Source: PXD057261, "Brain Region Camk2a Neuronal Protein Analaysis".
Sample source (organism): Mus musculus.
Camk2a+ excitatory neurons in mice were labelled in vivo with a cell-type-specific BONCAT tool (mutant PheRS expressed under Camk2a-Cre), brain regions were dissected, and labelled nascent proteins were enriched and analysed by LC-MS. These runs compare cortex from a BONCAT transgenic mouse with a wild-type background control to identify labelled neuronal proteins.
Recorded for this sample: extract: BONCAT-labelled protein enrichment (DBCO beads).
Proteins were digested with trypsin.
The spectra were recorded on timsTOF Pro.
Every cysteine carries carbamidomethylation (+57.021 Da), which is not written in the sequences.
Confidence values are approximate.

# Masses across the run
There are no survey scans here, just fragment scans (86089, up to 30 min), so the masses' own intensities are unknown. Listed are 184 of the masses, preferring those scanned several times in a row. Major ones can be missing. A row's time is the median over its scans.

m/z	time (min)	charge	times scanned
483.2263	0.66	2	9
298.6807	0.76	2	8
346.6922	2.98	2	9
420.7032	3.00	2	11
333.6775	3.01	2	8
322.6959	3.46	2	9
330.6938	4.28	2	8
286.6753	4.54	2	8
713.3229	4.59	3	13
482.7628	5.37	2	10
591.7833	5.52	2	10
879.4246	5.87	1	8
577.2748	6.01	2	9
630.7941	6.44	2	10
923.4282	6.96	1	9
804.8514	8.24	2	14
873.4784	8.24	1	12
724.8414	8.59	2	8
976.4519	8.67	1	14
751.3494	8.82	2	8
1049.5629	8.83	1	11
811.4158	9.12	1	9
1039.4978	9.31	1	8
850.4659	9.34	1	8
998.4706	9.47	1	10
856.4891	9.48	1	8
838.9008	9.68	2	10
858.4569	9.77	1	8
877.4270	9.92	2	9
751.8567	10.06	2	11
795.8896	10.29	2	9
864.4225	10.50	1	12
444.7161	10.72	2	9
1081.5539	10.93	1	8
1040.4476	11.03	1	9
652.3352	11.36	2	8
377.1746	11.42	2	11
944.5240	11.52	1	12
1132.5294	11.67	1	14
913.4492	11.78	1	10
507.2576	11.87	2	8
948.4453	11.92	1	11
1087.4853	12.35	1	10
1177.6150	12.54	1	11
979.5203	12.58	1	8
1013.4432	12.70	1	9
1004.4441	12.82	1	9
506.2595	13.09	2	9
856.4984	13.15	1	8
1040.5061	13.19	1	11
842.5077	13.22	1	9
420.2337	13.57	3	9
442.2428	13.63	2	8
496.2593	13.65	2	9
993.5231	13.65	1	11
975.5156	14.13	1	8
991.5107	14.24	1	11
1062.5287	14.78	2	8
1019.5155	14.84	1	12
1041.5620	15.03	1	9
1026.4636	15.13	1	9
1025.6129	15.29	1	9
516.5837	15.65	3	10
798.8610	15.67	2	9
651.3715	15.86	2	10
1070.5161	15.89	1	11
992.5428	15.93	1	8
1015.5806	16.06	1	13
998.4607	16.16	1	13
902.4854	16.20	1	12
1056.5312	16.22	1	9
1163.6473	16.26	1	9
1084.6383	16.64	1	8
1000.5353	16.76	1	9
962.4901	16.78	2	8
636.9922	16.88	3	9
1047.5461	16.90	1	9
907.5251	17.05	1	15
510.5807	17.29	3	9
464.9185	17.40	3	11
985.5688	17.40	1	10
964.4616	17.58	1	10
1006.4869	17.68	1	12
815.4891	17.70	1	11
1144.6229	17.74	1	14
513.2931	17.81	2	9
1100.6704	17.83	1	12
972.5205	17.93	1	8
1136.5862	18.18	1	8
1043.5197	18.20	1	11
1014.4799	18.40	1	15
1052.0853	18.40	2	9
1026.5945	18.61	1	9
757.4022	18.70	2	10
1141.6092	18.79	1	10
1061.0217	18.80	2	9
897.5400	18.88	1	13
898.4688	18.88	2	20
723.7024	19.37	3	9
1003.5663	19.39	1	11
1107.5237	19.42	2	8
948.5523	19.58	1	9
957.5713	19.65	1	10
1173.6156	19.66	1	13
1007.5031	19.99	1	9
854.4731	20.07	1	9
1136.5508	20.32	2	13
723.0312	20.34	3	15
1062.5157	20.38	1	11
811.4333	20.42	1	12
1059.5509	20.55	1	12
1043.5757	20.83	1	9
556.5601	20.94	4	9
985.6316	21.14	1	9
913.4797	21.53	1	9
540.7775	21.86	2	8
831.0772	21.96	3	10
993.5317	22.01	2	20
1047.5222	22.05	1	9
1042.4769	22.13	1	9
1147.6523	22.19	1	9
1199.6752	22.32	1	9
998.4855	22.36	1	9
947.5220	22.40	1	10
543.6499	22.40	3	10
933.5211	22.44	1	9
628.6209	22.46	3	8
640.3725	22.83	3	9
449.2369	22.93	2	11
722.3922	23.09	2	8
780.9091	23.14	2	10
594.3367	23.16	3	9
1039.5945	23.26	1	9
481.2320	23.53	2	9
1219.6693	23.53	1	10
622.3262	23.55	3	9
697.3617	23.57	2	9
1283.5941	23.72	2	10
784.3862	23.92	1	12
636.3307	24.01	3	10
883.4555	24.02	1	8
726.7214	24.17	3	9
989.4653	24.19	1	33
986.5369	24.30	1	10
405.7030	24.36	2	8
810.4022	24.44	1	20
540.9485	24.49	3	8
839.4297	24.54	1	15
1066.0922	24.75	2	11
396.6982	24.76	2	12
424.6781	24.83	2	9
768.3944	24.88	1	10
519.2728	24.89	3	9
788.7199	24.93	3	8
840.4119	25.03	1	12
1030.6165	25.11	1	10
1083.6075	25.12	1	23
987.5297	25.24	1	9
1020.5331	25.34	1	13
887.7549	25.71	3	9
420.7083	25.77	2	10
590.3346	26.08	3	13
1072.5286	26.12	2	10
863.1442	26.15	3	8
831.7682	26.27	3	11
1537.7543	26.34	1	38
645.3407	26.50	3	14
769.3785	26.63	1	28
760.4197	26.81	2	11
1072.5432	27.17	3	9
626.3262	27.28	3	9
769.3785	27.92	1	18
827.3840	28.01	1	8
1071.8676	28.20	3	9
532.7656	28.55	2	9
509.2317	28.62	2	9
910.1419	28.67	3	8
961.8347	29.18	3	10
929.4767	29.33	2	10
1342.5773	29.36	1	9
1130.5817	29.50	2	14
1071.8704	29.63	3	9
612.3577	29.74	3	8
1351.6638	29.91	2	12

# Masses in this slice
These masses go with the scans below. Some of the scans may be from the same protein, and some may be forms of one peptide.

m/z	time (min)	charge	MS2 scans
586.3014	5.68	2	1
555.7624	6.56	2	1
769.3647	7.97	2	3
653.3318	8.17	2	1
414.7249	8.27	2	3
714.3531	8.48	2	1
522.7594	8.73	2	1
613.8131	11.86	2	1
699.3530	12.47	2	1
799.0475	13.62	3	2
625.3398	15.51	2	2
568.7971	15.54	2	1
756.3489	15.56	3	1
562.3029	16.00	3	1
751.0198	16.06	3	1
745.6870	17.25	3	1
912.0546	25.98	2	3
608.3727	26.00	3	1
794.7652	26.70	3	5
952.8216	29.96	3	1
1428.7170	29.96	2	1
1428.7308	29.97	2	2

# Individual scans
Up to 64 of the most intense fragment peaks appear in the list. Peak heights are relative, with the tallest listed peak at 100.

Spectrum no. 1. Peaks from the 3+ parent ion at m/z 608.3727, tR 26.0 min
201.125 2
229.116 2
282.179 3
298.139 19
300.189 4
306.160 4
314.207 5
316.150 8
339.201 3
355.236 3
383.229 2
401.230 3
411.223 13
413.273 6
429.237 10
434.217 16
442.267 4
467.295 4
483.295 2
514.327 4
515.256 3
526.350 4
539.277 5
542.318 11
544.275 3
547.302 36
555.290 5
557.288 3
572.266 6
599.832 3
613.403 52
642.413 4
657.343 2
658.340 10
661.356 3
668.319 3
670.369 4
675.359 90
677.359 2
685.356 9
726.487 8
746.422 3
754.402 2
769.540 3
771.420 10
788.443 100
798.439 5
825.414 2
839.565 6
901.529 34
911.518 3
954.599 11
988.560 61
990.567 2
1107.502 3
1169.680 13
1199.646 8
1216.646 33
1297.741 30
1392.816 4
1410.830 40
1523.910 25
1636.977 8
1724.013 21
Fragment matches: 613.403: y5, 726.487: y6 +I, 839.565: y7 +L, 954.599: y8 +D, 1169.680: y10 +SQ, 1297.741: y12 +GA, 1410.830: y13 +I, 1523.910: y14 +L, 1636.977: y15 +I, 1724.013: y16 +S, 300.189: b3 +VSI, 413.273: b4 +L, 526.350: b5 +I, 355.236: y6-17^2, 1392.816: y13-18, 282.179: b3-18, 314.207: internal SIL, 339.201: internal IPQ, 467.295: internal PQLK
Candidate: VSILIGASQDLIPQLKK
Confidence: 99%
Probable second peptide in the scan: DLSLLQIQMR (2+), giving 229.116: b2, 306.160: y2, 316.150: b3, 434.217: y3, 542.318: b5, 547.302: y4, 670.369: b6, 675.359: y5, 788.443: y6, 901.529: y7, 911.518: b8, 988.560: y8

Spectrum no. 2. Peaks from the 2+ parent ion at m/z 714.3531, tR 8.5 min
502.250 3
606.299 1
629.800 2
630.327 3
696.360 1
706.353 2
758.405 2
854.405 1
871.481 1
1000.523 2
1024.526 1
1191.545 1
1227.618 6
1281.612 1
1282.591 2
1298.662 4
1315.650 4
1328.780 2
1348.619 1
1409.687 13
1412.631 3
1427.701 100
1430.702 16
Fragment matches: 1227.618: y10, 1298.662: y11 +A, 1281.612: b11, 1427.701: prec
Candidate: EAPPRELTEEEK
Confidence: 90%

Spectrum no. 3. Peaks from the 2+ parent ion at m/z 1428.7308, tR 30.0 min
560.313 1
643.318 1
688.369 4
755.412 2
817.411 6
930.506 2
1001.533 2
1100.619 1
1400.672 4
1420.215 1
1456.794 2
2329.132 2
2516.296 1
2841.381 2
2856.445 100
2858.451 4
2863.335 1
Fragment matches: 560.313: y5, 688.369: y7 +GA, 817.411: y8 +E, 930.506: y9 +I, 1001.533: y10 +A, 1100.619: y11 +V, 1456.794: y15, 2329.132: y23, 755.412: b6, 1400.672: b12, 1420.215: prec-17^2, 2856.445: prec
Candidate: LDLWNLNSDTEVPTASVAIEGASALNR
Confidence: 90%

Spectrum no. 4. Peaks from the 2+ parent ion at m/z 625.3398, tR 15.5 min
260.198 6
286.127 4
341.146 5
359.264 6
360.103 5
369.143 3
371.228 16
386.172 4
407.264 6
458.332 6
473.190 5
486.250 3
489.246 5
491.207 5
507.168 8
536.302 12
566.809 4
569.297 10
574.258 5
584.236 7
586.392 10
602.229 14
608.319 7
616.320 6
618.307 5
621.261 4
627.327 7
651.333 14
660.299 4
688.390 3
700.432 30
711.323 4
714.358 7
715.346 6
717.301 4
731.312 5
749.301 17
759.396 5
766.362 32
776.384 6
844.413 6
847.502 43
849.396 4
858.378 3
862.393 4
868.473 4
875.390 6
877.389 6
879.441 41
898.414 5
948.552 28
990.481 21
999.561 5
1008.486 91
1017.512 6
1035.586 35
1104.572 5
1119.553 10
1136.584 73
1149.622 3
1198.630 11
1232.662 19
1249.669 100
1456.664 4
Fragment matches: 260.198: y2 +IK, 407.264: y3 +F, 536.302: y4 +E, 651.333: y5 +D, 766.362: y6 +D, 879.441: y7 +I, 1008.486: y8 +E, 1136.584: y9 +K, 371.228: b3 +LKE, 714.358: b6 +IDD, 990.481: b8 +EF, 1119.553: y9-17, 616.320: prec-18^2, 1249.669: prec, 360.103: internal DDE, 473.190: internal EIDD, 507.168: internal DDEF
Candidate: LKEIDDEFIK
Confidence: 99%

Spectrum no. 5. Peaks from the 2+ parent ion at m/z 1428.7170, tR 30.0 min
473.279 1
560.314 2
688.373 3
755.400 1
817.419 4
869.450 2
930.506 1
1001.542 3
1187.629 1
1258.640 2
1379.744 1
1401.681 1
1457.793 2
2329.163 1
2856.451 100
Same precursor as scan 3 and at about the same time. The peaks in common include that scan's b6, y5, y7, y8, y9, y10 and y23.
Fragment matches: 473.279: y4, 560.314: y5 +S, 688.373: y7 +GA, 817.419: y8 +E, 930.506: y9 +I, 1001.542: y10 +A, 1187.629: y12 +SV, 2329.163: y23, 755.400: b6, 869.450: b7 +N, 2856.451: prec
Candidate: LDLWNLNSDTEVPTASVAIEGASALNR
Confidence: 90%

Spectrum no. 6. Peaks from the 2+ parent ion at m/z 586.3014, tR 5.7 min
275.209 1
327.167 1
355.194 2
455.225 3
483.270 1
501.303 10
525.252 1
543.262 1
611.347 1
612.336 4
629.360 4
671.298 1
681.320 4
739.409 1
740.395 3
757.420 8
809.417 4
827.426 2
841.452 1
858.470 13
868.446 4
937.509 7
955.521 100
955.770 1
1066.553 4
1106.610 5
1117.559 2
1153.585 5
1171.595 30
Fragment matches: 275.209: y2 +KK, 501.303: y4 +PE, 629.360: y5 +Q, 757.420: y6 +Q, 858.470: y7 +T, 955.521: y8 +P, 671.298: b6, 611.347: y5-18, 612.336: y5-17, 739.409: y6-18, 740.395: y6-17, 841.452: y7-17, 937.509: y8-18, 1066.553: y9-18, 1171.595: prec, 327.167: internal PTQ, 455.225: internal PTQQ, 681.320: internal PTQQPE
Candidate: SEPTQQPEKK
Confidence: 99%

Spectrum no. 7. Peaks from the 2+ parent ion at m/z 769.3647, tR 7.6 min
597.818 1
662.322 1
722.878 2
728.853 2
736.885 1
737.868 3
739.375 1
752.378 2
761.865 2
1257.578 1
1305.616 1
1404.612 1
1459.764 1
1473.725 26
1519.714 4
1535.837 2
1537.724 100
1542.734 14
Fragment matches: 1305.616: y12-17, 1537.724: prec
Candidate: TNAAAM[Oxidation]NM[Oxidation]GRPFPK
Confidence: 60%
Close rivals: something unlisted (40%)

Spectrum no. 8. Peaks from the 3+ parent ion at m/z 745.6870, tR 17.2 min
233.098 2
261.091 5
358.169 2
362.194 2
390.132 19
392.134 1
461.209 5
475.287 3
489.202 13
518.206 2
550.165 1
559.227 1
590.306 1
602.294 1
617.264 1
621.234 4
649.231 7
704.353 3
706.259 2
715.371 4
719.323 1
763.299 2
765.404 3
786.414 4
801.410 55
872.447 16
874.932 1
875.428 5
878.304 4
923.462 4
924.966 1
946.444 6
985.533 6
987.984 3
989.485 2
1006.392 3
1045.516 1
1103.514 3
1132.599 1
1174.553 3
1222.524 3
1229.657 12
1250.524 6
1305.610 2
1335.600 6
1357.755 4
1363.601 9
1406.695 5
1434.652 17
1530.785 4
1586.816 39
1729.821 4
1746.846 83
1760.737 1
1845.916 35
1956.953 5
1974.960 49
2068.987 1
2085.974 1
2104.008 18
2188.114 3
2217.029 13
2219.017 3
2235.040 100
Fragment matches: 475.287: y4, 590.306: y5 +D, 704.353: y6 +N, 801.410: y7 +P, 872.447: y8 +A, 985.533: y9 +L, 1132.599: y10 +F, 1229.657: y11 +P, 1357.755: y12 +K, 765.404: y14^2 +GD, 1586.816: y15 +G, 1746.846: y16 +C, 1845.916: y17 +V, 923.462: y17^2, 1974.960: y18 +E, 987.984: y18^2, 2104.008: y19 +E, 261.091: b2 +ME, 390.132: b3 +E, 489.202: b4 +V, 649.231: b5 +C, 706.259: b6 +G, 878.304: b8 +GD, 1006.392: b9 +K, 1250.524: b11 +PF, 1363.601: b12 +L, 1434.652: b13 +A, 1729.821: y16-17, 1956.953: y18-18, 2085.974: y19-18, 233.098: a2, 461.209: a4, 621.234: a5, 1222.524: a11, 1335.600: a12, 2235.040: prec, 358.169: internal GGDK
Candidate: MEEVCGGDKPFLAPNDLQSK
Confidence: 99%

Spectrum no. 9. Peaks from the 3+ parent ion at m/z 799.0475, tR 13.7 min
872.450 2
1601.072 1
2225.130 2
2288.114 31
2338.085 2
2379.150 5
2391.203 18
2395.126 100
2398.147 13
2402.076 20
Fragment matches: 872.450: y8, 2395.126: prec
Candidate: KM[Dioxidation]EEVCGGDKPFLAPNDLQSK
Confidence: 30%
Close rivals: something unlisted (70%)

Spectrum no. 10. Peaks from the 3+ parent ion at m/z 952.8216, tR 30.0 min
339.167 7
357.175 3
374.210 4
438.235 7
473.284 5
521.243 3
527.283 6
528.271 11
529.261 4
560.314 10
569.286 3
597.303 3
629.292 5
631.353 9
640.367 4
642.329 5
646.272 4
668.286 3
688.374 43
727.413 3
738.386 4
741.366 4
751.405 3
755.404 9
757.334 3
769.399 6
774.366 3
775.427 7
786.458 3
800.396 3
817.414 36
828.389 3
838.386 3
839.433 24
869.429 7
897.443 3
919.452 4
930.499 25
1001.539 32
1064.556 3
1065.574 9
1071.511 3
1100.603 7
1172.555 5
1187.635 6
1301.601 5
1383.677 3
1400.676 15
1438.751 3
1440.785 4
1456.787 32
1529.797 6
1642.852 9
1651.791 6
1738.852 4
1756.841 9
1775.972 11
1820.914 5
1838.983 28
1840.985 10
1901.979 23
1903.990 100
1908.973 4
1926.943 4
Same neutral mass as scan 3, at another charge and at about the same time. Recurring here: scan 3's b12, y5, y7, y8, y9, y10, y11 and y15.
Fragment matches: 473.284: y4, 560.314: y5 +S, 631.353: y6 +A, 688.374: y7 +G, 817.414: y8 +E, 930.499: y9 +I, 1001.539: y10 +A, 1100.603: y11 +V, 1187.635: y12 +S, 1456.787: y15 +PTA, 642.329: b5, 755.404: b6 +L, 1071.511: b9 +NSD, 1172.555: b10 +T, 1301.601: b11 +E, 1400.676: b12 +V, 1756.841: b16, 1926.943: b18 +VA, 800.396: y8-17, 1438.751: y15-18, 738.386: b6-17, 1651.791: b15-18, 727.413: a6, 357.175: internal PTAS, 527.283: internal PTASVA
Candidate: LDLWNLNSDTEVPTASVAIEGASALNR
Confidence: 99%

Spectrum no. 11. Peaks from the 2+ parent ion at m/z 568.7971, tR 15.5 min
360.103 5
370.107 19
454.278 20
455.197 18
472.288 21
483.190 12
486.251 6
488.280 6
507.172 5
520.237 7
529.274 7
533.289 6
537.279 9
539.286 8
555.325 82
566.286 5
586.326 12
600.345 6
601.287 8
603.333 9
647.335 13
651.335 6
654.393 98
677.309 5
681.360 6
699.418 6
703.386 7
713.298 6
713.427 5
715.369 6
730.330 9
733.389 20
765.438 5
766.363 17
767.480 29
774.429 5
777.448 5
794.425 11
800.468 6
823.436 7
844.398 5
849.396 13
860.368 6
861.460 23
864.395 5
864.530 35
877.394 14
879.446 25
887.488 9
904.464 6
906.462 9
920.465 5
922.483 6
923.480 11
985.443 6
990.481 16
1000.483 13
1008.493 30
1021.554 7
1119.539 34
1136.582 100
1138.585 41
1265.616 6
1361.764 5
Relative to scan 4, the neutral mass is about 113.09 Da lighter. Recurring here: that scan's y5, y6, y7 and y8. Shifted by that mass: that scan's b6 to 601.287 (b5 here), b8 to 877.394 (b7 here).
Fragment matches: 651.335: y5, 766.363: y6 +D, 879.446: y7 +I, 1008.493: y8 +E, 486.251: b4, 601.287: b5 +D, 730.330: b6 +E, 877.394: b7 +F, 990.481: b8 +I, 713.298: b6-17, 860.368: b7-17, 849.396: a7, 1136.582: prec
Candidate: KEIDDEFIK
Confidence: 90%

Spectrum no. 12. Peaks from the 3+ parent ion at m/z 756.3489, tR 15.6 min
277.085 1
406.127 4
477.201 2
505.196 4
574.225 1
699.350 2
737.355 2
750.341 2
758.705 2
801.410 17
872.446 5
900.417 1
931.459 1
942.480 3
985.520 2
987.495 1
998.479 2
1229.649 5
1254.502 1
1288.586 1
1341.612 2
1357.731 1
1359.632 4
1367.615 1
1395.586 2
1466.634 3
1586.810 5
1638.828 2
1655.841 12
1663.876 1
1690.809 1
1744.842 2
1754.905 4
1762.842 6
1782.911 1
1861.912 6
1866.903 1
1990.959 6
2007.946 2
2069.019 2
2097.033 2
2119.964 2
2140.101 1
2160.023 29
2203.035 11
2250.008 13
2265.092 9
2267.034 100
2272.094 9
Fragment matches: none
Candidate: unknown

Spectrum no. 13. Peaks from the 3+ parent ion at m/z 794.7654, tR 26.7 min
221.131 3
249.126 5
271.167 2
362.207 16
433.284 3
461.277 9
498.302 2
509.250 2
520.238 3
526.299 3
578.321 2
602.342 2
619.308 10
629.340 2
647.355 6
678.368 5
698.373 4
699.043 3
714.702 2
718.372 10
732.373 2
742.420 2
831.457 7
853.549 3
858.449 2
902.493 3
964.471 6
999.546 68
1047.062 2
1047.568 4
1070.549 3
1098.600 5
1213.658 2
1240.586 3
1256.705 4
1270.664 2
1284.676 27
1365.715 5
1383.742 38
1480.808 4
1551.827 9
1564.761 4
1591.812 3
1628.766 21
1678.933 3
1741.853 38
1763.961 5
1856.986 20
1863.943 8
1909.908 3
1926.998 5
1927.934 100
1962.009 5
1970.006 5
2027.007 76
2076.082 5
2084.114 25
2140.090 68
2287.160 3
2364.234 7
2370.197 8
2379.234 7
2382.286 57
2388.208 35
Fragment matches: 520.238: y4, 619.308: y5 +V, 718.372: y6 +V, 831.457: y7 +I, 902.493: y8 +A, 999.546: y9 +P, 1098.600: y10 +V, 1856.986: y17, 2084.114: y20 +GGL, 526.299: b7, 578.321: b13^2, 1284.676: b14 +E, 1383.742: b15 +V, 1480.808: b16 +P, 1551.827: b17 +A, 1763.961: b19 +IV, 1365.715: b15-18, 498.302: a7, 2382.286: prec
Candidate: AGGLGGLGTRPAFEVPAIVVEDTR
Confidence: 90%

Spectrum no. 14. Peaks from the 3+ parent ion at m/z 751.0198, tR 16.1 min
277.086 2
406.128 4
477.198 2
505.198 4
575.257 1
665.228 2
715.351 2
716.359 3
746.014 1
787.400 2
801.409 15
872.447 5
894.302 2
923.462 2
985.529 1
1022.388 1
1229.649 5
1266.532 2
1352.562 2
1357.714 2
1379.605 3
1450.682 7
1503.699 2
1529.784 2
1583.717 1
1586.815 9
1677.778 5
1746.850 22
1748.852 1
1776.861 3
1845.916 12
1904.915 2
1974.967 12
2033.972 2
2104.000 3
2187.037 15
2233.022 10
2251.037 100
Relative to scan 8, the neutral mass is about 16.00 Da heavier. The peaks in common include that scan's y9, y11, y15, y16, y17, y17^2, y18 and y19. Shifted by that mass: that scan's b2 to 277.086, b3 to 406.128, b4 to 505.198, b5 to 665.228, b8 to 894.302.
Fragment matches: 801.409: y7, 872.447: y8 +A, 985.529: y9 +L, 1229.649: y11 +PF, 1529.784: y14 +GDK, 1586.815: y15 +G, 1746.850: y16 +C, 1845.916: y17 +V, 923.462: y17^2, 1974.967: y18 +E, 2104.000: y19 +E, 277.086: b2 +M[Oxidation]E, 406.128: b3 +E, 505.198: b4 +V, 665.228: b5 +C, 894.302: b8 +GGD, 1022.388: b9 +K, 1266.532: b11 +PF, 1379.605: b12 +L, 477.198: a4, 2251.037: prec
Candidate: M[Oxidation]EEVCGGDKPFLAPNDLQSK
Confidence: 99%

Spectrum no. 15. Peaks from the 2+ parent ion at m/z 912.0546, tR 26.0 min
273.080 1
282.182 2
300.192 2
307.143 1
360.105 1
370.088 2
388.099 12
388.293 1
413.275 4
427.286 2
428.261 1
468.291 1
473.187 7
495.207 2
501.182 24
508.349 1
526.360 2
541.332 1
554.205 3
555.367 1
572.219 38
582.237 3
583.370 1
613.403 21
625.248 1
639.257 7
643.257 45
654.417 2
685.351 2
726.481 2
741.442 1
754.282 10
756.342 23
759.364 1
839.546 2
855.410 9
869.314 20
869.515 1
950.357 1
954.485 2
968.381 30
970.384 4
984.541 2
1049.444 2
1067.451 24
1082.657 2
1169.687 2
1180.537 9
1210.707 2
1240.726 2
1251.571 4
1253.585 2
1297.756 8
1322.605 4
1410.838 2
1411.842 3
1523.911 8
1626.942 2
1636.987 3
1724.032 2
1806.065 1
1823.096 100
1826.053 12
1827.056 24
Same neutral mass as scan 1, in a different charge state and at about the same time. Shared peaks include that scan's y5, y6, y10, y12, y13, y14, y15 and y16.
Fragment matches: 388.293: y3 +LKK, 613.403: y5 +PQ, 726.481: y6 +I, 1082.657: y9 +QDL, 1169.687: y10 +S, 1240.726: y11 +A, 1297.756: y12 +G, 1410.838: y13 +I, 1523.911: y14 +L, 1636.987: y15 +I, 1724.032: y16 +S, 300.192: b3 +VSI, 413.275: b4 +L, 526.360: b5 +I, 654.417: b7 +GA, 741.442: b8 +S, 869.515: b9 +Q, 984.541: b10 +D, 1210.707: b12 +LI, 282.182: b3-18, 508.349: b5-18, 1823.096: prec, 1411.842: y13 isotope
Candidate: VSILIGASQDLIPQLKK
Confidence: 90%

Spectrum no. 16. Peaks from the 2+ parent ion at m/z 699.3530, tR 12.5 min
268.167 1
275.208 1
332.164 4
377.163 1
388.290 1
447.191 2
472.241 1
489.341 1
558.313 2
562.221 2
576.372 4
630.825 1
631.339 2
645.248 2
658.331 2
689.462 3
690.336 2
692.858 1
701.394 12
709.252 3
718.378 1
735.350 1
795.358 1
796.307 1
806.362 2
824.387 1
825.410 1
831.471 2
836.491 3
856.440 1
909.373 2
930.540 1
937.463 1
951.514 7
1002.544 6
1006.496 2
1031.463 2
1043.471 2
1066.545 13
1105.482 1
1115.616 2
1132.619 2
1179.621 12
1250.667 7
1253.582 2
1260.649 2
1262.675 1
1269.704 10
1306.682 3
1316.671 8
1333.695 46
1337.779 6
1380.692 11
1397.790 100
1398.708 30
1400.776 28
Fragment matches: 275.208: y2 +KK, 388.290: y3 +L, 489.341: y4 +T, 576.372: y5 +S, 689.462: y6 +I, 836.491: y7 +M[Oxidation], 951.514: y8 +D, 1066.545: y9 +D, 1179.621: y10 +L, 1250.667: y11 +A, 332.164: b3 +M[Oxidation]AL, 447.191: b4 +D, 562.221: b5 +D, 709.252: b6 +M[Oxidation], 909.373: b8 +IS, 1002.544: y9-64, 268.167: b3-64, 1105.482: b10-18
Candidate: M[Oxidation]ALDDM[Oxidation]ISTLKK
Confidence: 99%

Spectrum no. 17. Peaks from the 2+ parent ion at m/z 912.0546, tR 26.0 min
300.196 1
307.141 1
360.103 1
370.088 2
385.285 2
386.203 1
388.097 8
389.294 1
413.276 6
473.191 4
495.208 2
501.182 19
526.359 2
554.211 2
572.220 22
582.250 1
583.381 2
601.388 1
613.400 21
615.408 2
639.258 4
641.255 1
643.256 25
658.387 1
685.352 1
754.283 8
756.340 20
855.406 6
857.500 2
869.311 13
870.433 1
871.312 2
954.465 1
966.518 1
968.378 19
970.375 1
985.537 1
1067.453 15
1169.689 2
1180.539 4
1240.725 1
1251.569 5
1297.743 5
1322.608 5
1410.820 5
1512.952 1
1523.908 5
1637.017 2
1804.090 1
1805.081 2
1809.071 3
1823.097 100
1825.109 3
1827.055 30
Same precursor as scan 15 and at about the same time. Recurring here: scan 15's b5, y5, y10, y11, y12, y13, y14 and y15.
Fragment matches: 613.400: y5, 1169.689: y10, 1240.725: y11 +A, 1297.743: y12 +G, 1410.820: y13 +I, 1523.908: y14 +L, 1637.017: y15 +I, 300.196: b3 +VSI, 413.276: b4 +L, 526.359: b5 +I, 583.381: b6 +G, 966.518: b10-18, 1823.097: prec
Candidate: VSILIGASQDLIPQLKK
Confidence: 90%

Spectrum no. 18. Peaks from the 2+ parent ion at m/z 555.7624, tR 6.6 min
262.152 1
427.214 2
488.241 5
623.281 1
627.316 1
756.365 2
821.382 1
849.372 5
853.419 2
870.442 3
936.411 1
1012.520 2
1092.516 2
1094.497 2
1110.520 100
Fragment matches: 262.152: y2 +SR, 488.241: y4 +PE, 870.442: y7 +PER, 623.281: b5, 849.372: b7 +PE, 936.411: b8 +S, 627.316: y5-17, 756.365: y6-17, 853.419: y7-17, 427.214: y7-17^2, 821.382: a7, 1110.520: prec
Candidate: [Gln->pyro-Glu]-QEPERPESR
Confidence: 99%

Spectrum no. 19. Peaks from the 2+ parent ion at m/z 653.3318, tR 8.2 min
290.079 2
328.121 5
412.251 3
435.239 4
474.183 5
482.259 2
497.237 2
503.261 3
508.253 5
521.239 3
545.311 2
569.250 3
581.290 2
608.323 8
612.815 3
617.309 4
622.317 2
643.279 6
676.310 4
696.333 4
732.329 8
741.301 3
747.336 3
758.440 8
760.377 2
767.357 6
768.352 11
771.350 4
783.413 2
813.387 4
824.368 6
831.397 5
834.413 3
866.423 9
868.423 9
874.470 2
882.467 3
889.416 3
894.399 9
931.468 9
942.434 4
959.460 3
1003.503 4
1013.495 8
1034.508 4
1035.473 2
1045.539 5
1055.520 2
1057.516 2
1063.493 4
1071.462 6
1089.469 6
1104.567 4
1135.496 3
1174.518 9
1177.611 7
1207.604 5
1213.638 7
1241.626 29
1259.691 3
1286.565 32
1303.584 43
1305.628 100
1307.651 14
Fragment matches: 412.251: y4, 1055.520: y9, 676.310: b5, 747.336: b6 +A, 894.399: b7 +F
Candidate: HLCHQAFPAPK
Confidence: 90%
Probable second peptide in the scan: ECFVCTACKK (2+), giving 290.079: b2, 435.239: y3, 767.357: y6, 866.423: y7, 1013.495: y8

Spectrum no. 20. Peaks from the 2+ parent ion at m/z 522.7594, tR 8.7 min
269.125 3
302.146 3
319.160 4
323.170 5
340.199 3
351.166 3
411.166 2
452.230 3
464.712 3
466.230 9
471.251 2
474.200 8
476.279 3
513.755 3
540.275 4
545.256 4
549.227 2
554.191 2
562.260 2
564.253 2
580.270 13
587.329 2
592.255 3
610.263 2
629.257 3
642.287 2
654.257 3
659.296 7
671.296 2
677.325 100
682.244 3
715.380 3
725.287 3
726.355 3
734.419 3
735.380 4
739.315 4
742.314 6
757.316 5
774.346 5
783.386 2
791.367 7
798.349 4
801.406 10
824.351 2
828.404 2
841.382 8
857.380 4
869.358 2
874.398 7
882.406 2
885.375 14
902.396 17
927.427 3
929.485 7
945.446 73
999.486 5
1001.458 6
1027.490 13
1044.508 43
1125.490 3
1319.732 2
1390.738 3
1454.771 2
Fragment matches: 319.160: y3 +DGK, 466.230: y4 +F, 580.270: y5 +N, 677.325: y6 +P, 791.367: y7 +N, 874.398: y8 +T[Dehydrated], 945.446: y9 +A, 726.355: b7, 841.382: b8 +D, 774.346: y7-17, 857.380: y8-17, 927.427: y9-18, 464.712: y9-17^2, 351.166: b4-17, 562.260: b6-17, 824.351: b8-17, 513.755: prec-18^2, 1044.508: prec, 269.125: internal AT[Dehydrated]N, 474.200: internal PNFD
Candidate: VAT[Dehydrated]NPNFDGK
Confidence: 90%

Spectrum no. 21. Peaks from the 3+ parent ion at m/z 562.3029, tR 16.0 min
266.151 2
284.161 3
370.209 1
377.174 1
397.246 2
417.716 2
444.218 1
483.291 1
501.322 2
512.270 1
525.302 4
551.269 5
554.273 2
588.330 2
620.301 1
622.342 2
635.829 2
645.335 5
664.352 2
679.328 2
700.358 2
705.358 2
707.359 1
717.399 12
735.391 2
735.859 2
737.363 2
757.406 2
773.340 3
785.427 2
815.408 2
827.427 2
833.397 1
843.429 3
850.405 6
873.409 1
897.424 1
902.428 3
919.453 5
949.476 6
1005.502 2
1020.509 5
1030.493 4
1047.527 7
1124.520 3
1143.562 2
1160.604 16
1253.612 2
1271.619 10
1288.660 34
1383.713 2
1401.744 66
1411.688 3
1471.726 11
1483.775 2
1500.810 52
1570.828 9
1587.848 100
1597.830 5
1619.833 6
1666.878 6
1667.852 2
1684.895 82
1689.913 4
Fragment matches: 501.322: y4, 717.399: y6 +SE, 919.453: y8 +SD, 1047.527: y9 +Q, 1160.604: y10 +L, 1288.660: y11 +Q, 1401.744: y12 +L, 1500.810: y13 +V, 1587.848: y14 +S, 284.161: b3 +PSV, 397.246: b4 +L, 525.302: b5 +Q, 815.408: y7-17, 902.428: y8-17, 1030.493: y9-17, 1143.562: y10-17, 1271.619: y11-17, 635.829: y11-18^2, 1483.775: y13-17, 1570.828: y14-17, 785.427: y14-18^2, 266.151: b3-18, 1684.895: prec, 370.209: internal QLQ, 483.291: internal LQLQ
Candidate: PSVLQLQSDSELGRR
Confidence: 99%

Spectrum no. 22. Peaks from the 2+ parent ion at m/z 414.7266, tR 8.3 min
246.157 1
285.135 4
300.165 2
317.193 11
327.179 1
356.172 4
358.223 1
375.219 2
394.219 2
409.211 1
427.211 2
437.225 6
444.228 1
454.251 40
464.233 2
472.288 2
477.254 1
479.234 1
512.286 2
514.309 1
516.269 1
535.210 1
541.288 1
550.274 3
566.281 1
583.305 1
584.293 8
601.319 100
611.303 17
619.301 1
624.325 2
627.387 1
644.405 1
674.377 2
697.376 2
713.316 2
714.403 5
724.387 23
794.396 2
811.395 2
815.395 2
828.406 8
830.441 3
Fragment matches: 246.157: y2 +AR, 317.193: y3 +A, 454.251: y4 +H, 601.319: y5 +F, 714.403: y6 +I, 300.165: y3-17, 437.225: y4-17, 584.293: y5-17, 697.376: y6-17, 285.135: internal FH, 356.172: internal FHA, 427.211: internal FHAA
Candidate: NIFHAAR
Confidence: 99%

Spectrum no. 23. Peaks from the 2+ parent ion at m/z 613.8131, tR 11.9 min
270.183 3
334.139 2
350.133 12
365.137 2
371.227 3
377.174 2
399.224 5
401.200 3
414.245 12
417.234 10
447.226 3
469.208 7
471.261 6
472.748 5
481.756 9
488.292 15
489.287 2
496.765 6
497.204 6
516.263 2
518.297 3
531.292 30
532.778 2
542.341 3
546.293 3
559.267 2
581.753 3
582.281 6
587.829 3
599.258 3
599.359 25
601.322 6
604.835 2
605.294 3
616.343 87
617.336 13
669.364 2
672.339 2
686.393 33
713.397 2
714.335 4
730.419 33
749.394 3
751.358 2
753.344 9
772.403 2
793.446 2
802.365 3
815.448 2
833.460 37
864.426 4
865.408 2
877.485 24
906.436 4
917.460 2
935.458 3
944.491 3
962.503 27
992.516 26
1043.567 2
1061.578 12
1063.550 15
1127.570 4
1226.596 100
Fragment matches: 488.292: y4, 617.336: y5 +E, 730.419: y6 +I, 877.485: y7 +F, 992.516: y8 +D, 496.765: y8^2, 1063.550: y9 +A, 350.133: b3 +YAD, 497.204: b4 +F, 471.261: y4-17, 713.397: y6-17, 469.208: a4, 605.294: prec-17^2, 334.139: internal ADF, 447.226: internal ADFI
Candidate: YADFIEANRK
Confidence: 99%

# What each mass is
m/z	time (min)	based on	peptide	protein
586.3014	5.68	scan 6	SEPTQQPEKK	Atl1
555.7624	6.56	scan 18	[Gln->pyro-Glu]-QEPERPESR	Prkag2
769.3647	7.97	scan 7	TNAAAM[Oxidation]NM[Oxidation]GRPFPK (uncertain)	Larp4, if the peptide is right
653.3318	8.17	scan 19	HLCHQAFPAPK	Atl1
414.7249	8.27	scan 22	NIFHAAR	Atl1
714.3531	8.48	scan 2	EAPPRELTEEEK	Dync1i1
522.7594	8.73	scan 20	VAT[Dehydrated]NPNFDGK	Atl1
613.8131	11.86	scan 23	YADFIEANRK	Arhgap21
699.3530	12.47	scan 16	M[Oxidation]ALDDM[Oxidation]ISTLKK	Cct3
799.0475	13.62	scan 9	KM[Dioxidation]EEVCGGDKPFLAPNDLQSK (only a guess)	Atl1, if the peptide is right
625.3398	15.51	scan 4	LKEIDDEFIK	Atl1
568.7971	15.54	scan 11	KEIDDEFIK	Atl1
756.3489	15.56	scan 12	unlabelled	-
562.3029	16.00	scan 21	PSVLQLQSDSELGRR	Dync1i1
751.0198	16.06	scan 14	M[Oxidation]EEVCGGDKPFLAPNDLQSK	Atl1
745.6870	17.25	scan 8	MEEVCGGDKPFLAPNDLQSK	Atl1
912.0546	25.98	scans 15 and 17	VSILIGASQDLIPQLKK	Comt
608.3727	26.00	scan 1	VSILIGASQDLIPQLKK	Comt
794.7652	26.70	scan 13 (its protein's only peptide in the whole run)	AGGLGGLGTRPAFEVPAIVVEDTR	Gpr162 (rests on one peptide)
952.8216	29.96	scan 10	LDLWNLNSDTEVPTASVAIEGASALNR	Dync1i1
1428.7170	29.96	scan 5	LDLWNLNSDTEVPTASVAIEGASALNR	Dync1i1
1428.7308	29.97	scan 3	LDLWNLNSDTEVPTASVAIEGASALNR	Dync1i1

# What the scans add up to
- Scans 2, 3, 5, 10 and 21: 3 peptides of Cytoplasmic dynein 1 intermediate chain 1 (Dync1i1, O88485). These scans cover residues 113-127, 193-204 and 540-566 of its 628 residues.
- Scans 4, 6, 8, 11, 14, 19, 20 and 22: 7 peptides of Atlastin-1 (Atl1, Q8BH66). These scans cover residues 276-295, 371-390, 440-446 and 536-556 of its 558 residues. Scan 9 may belong here too.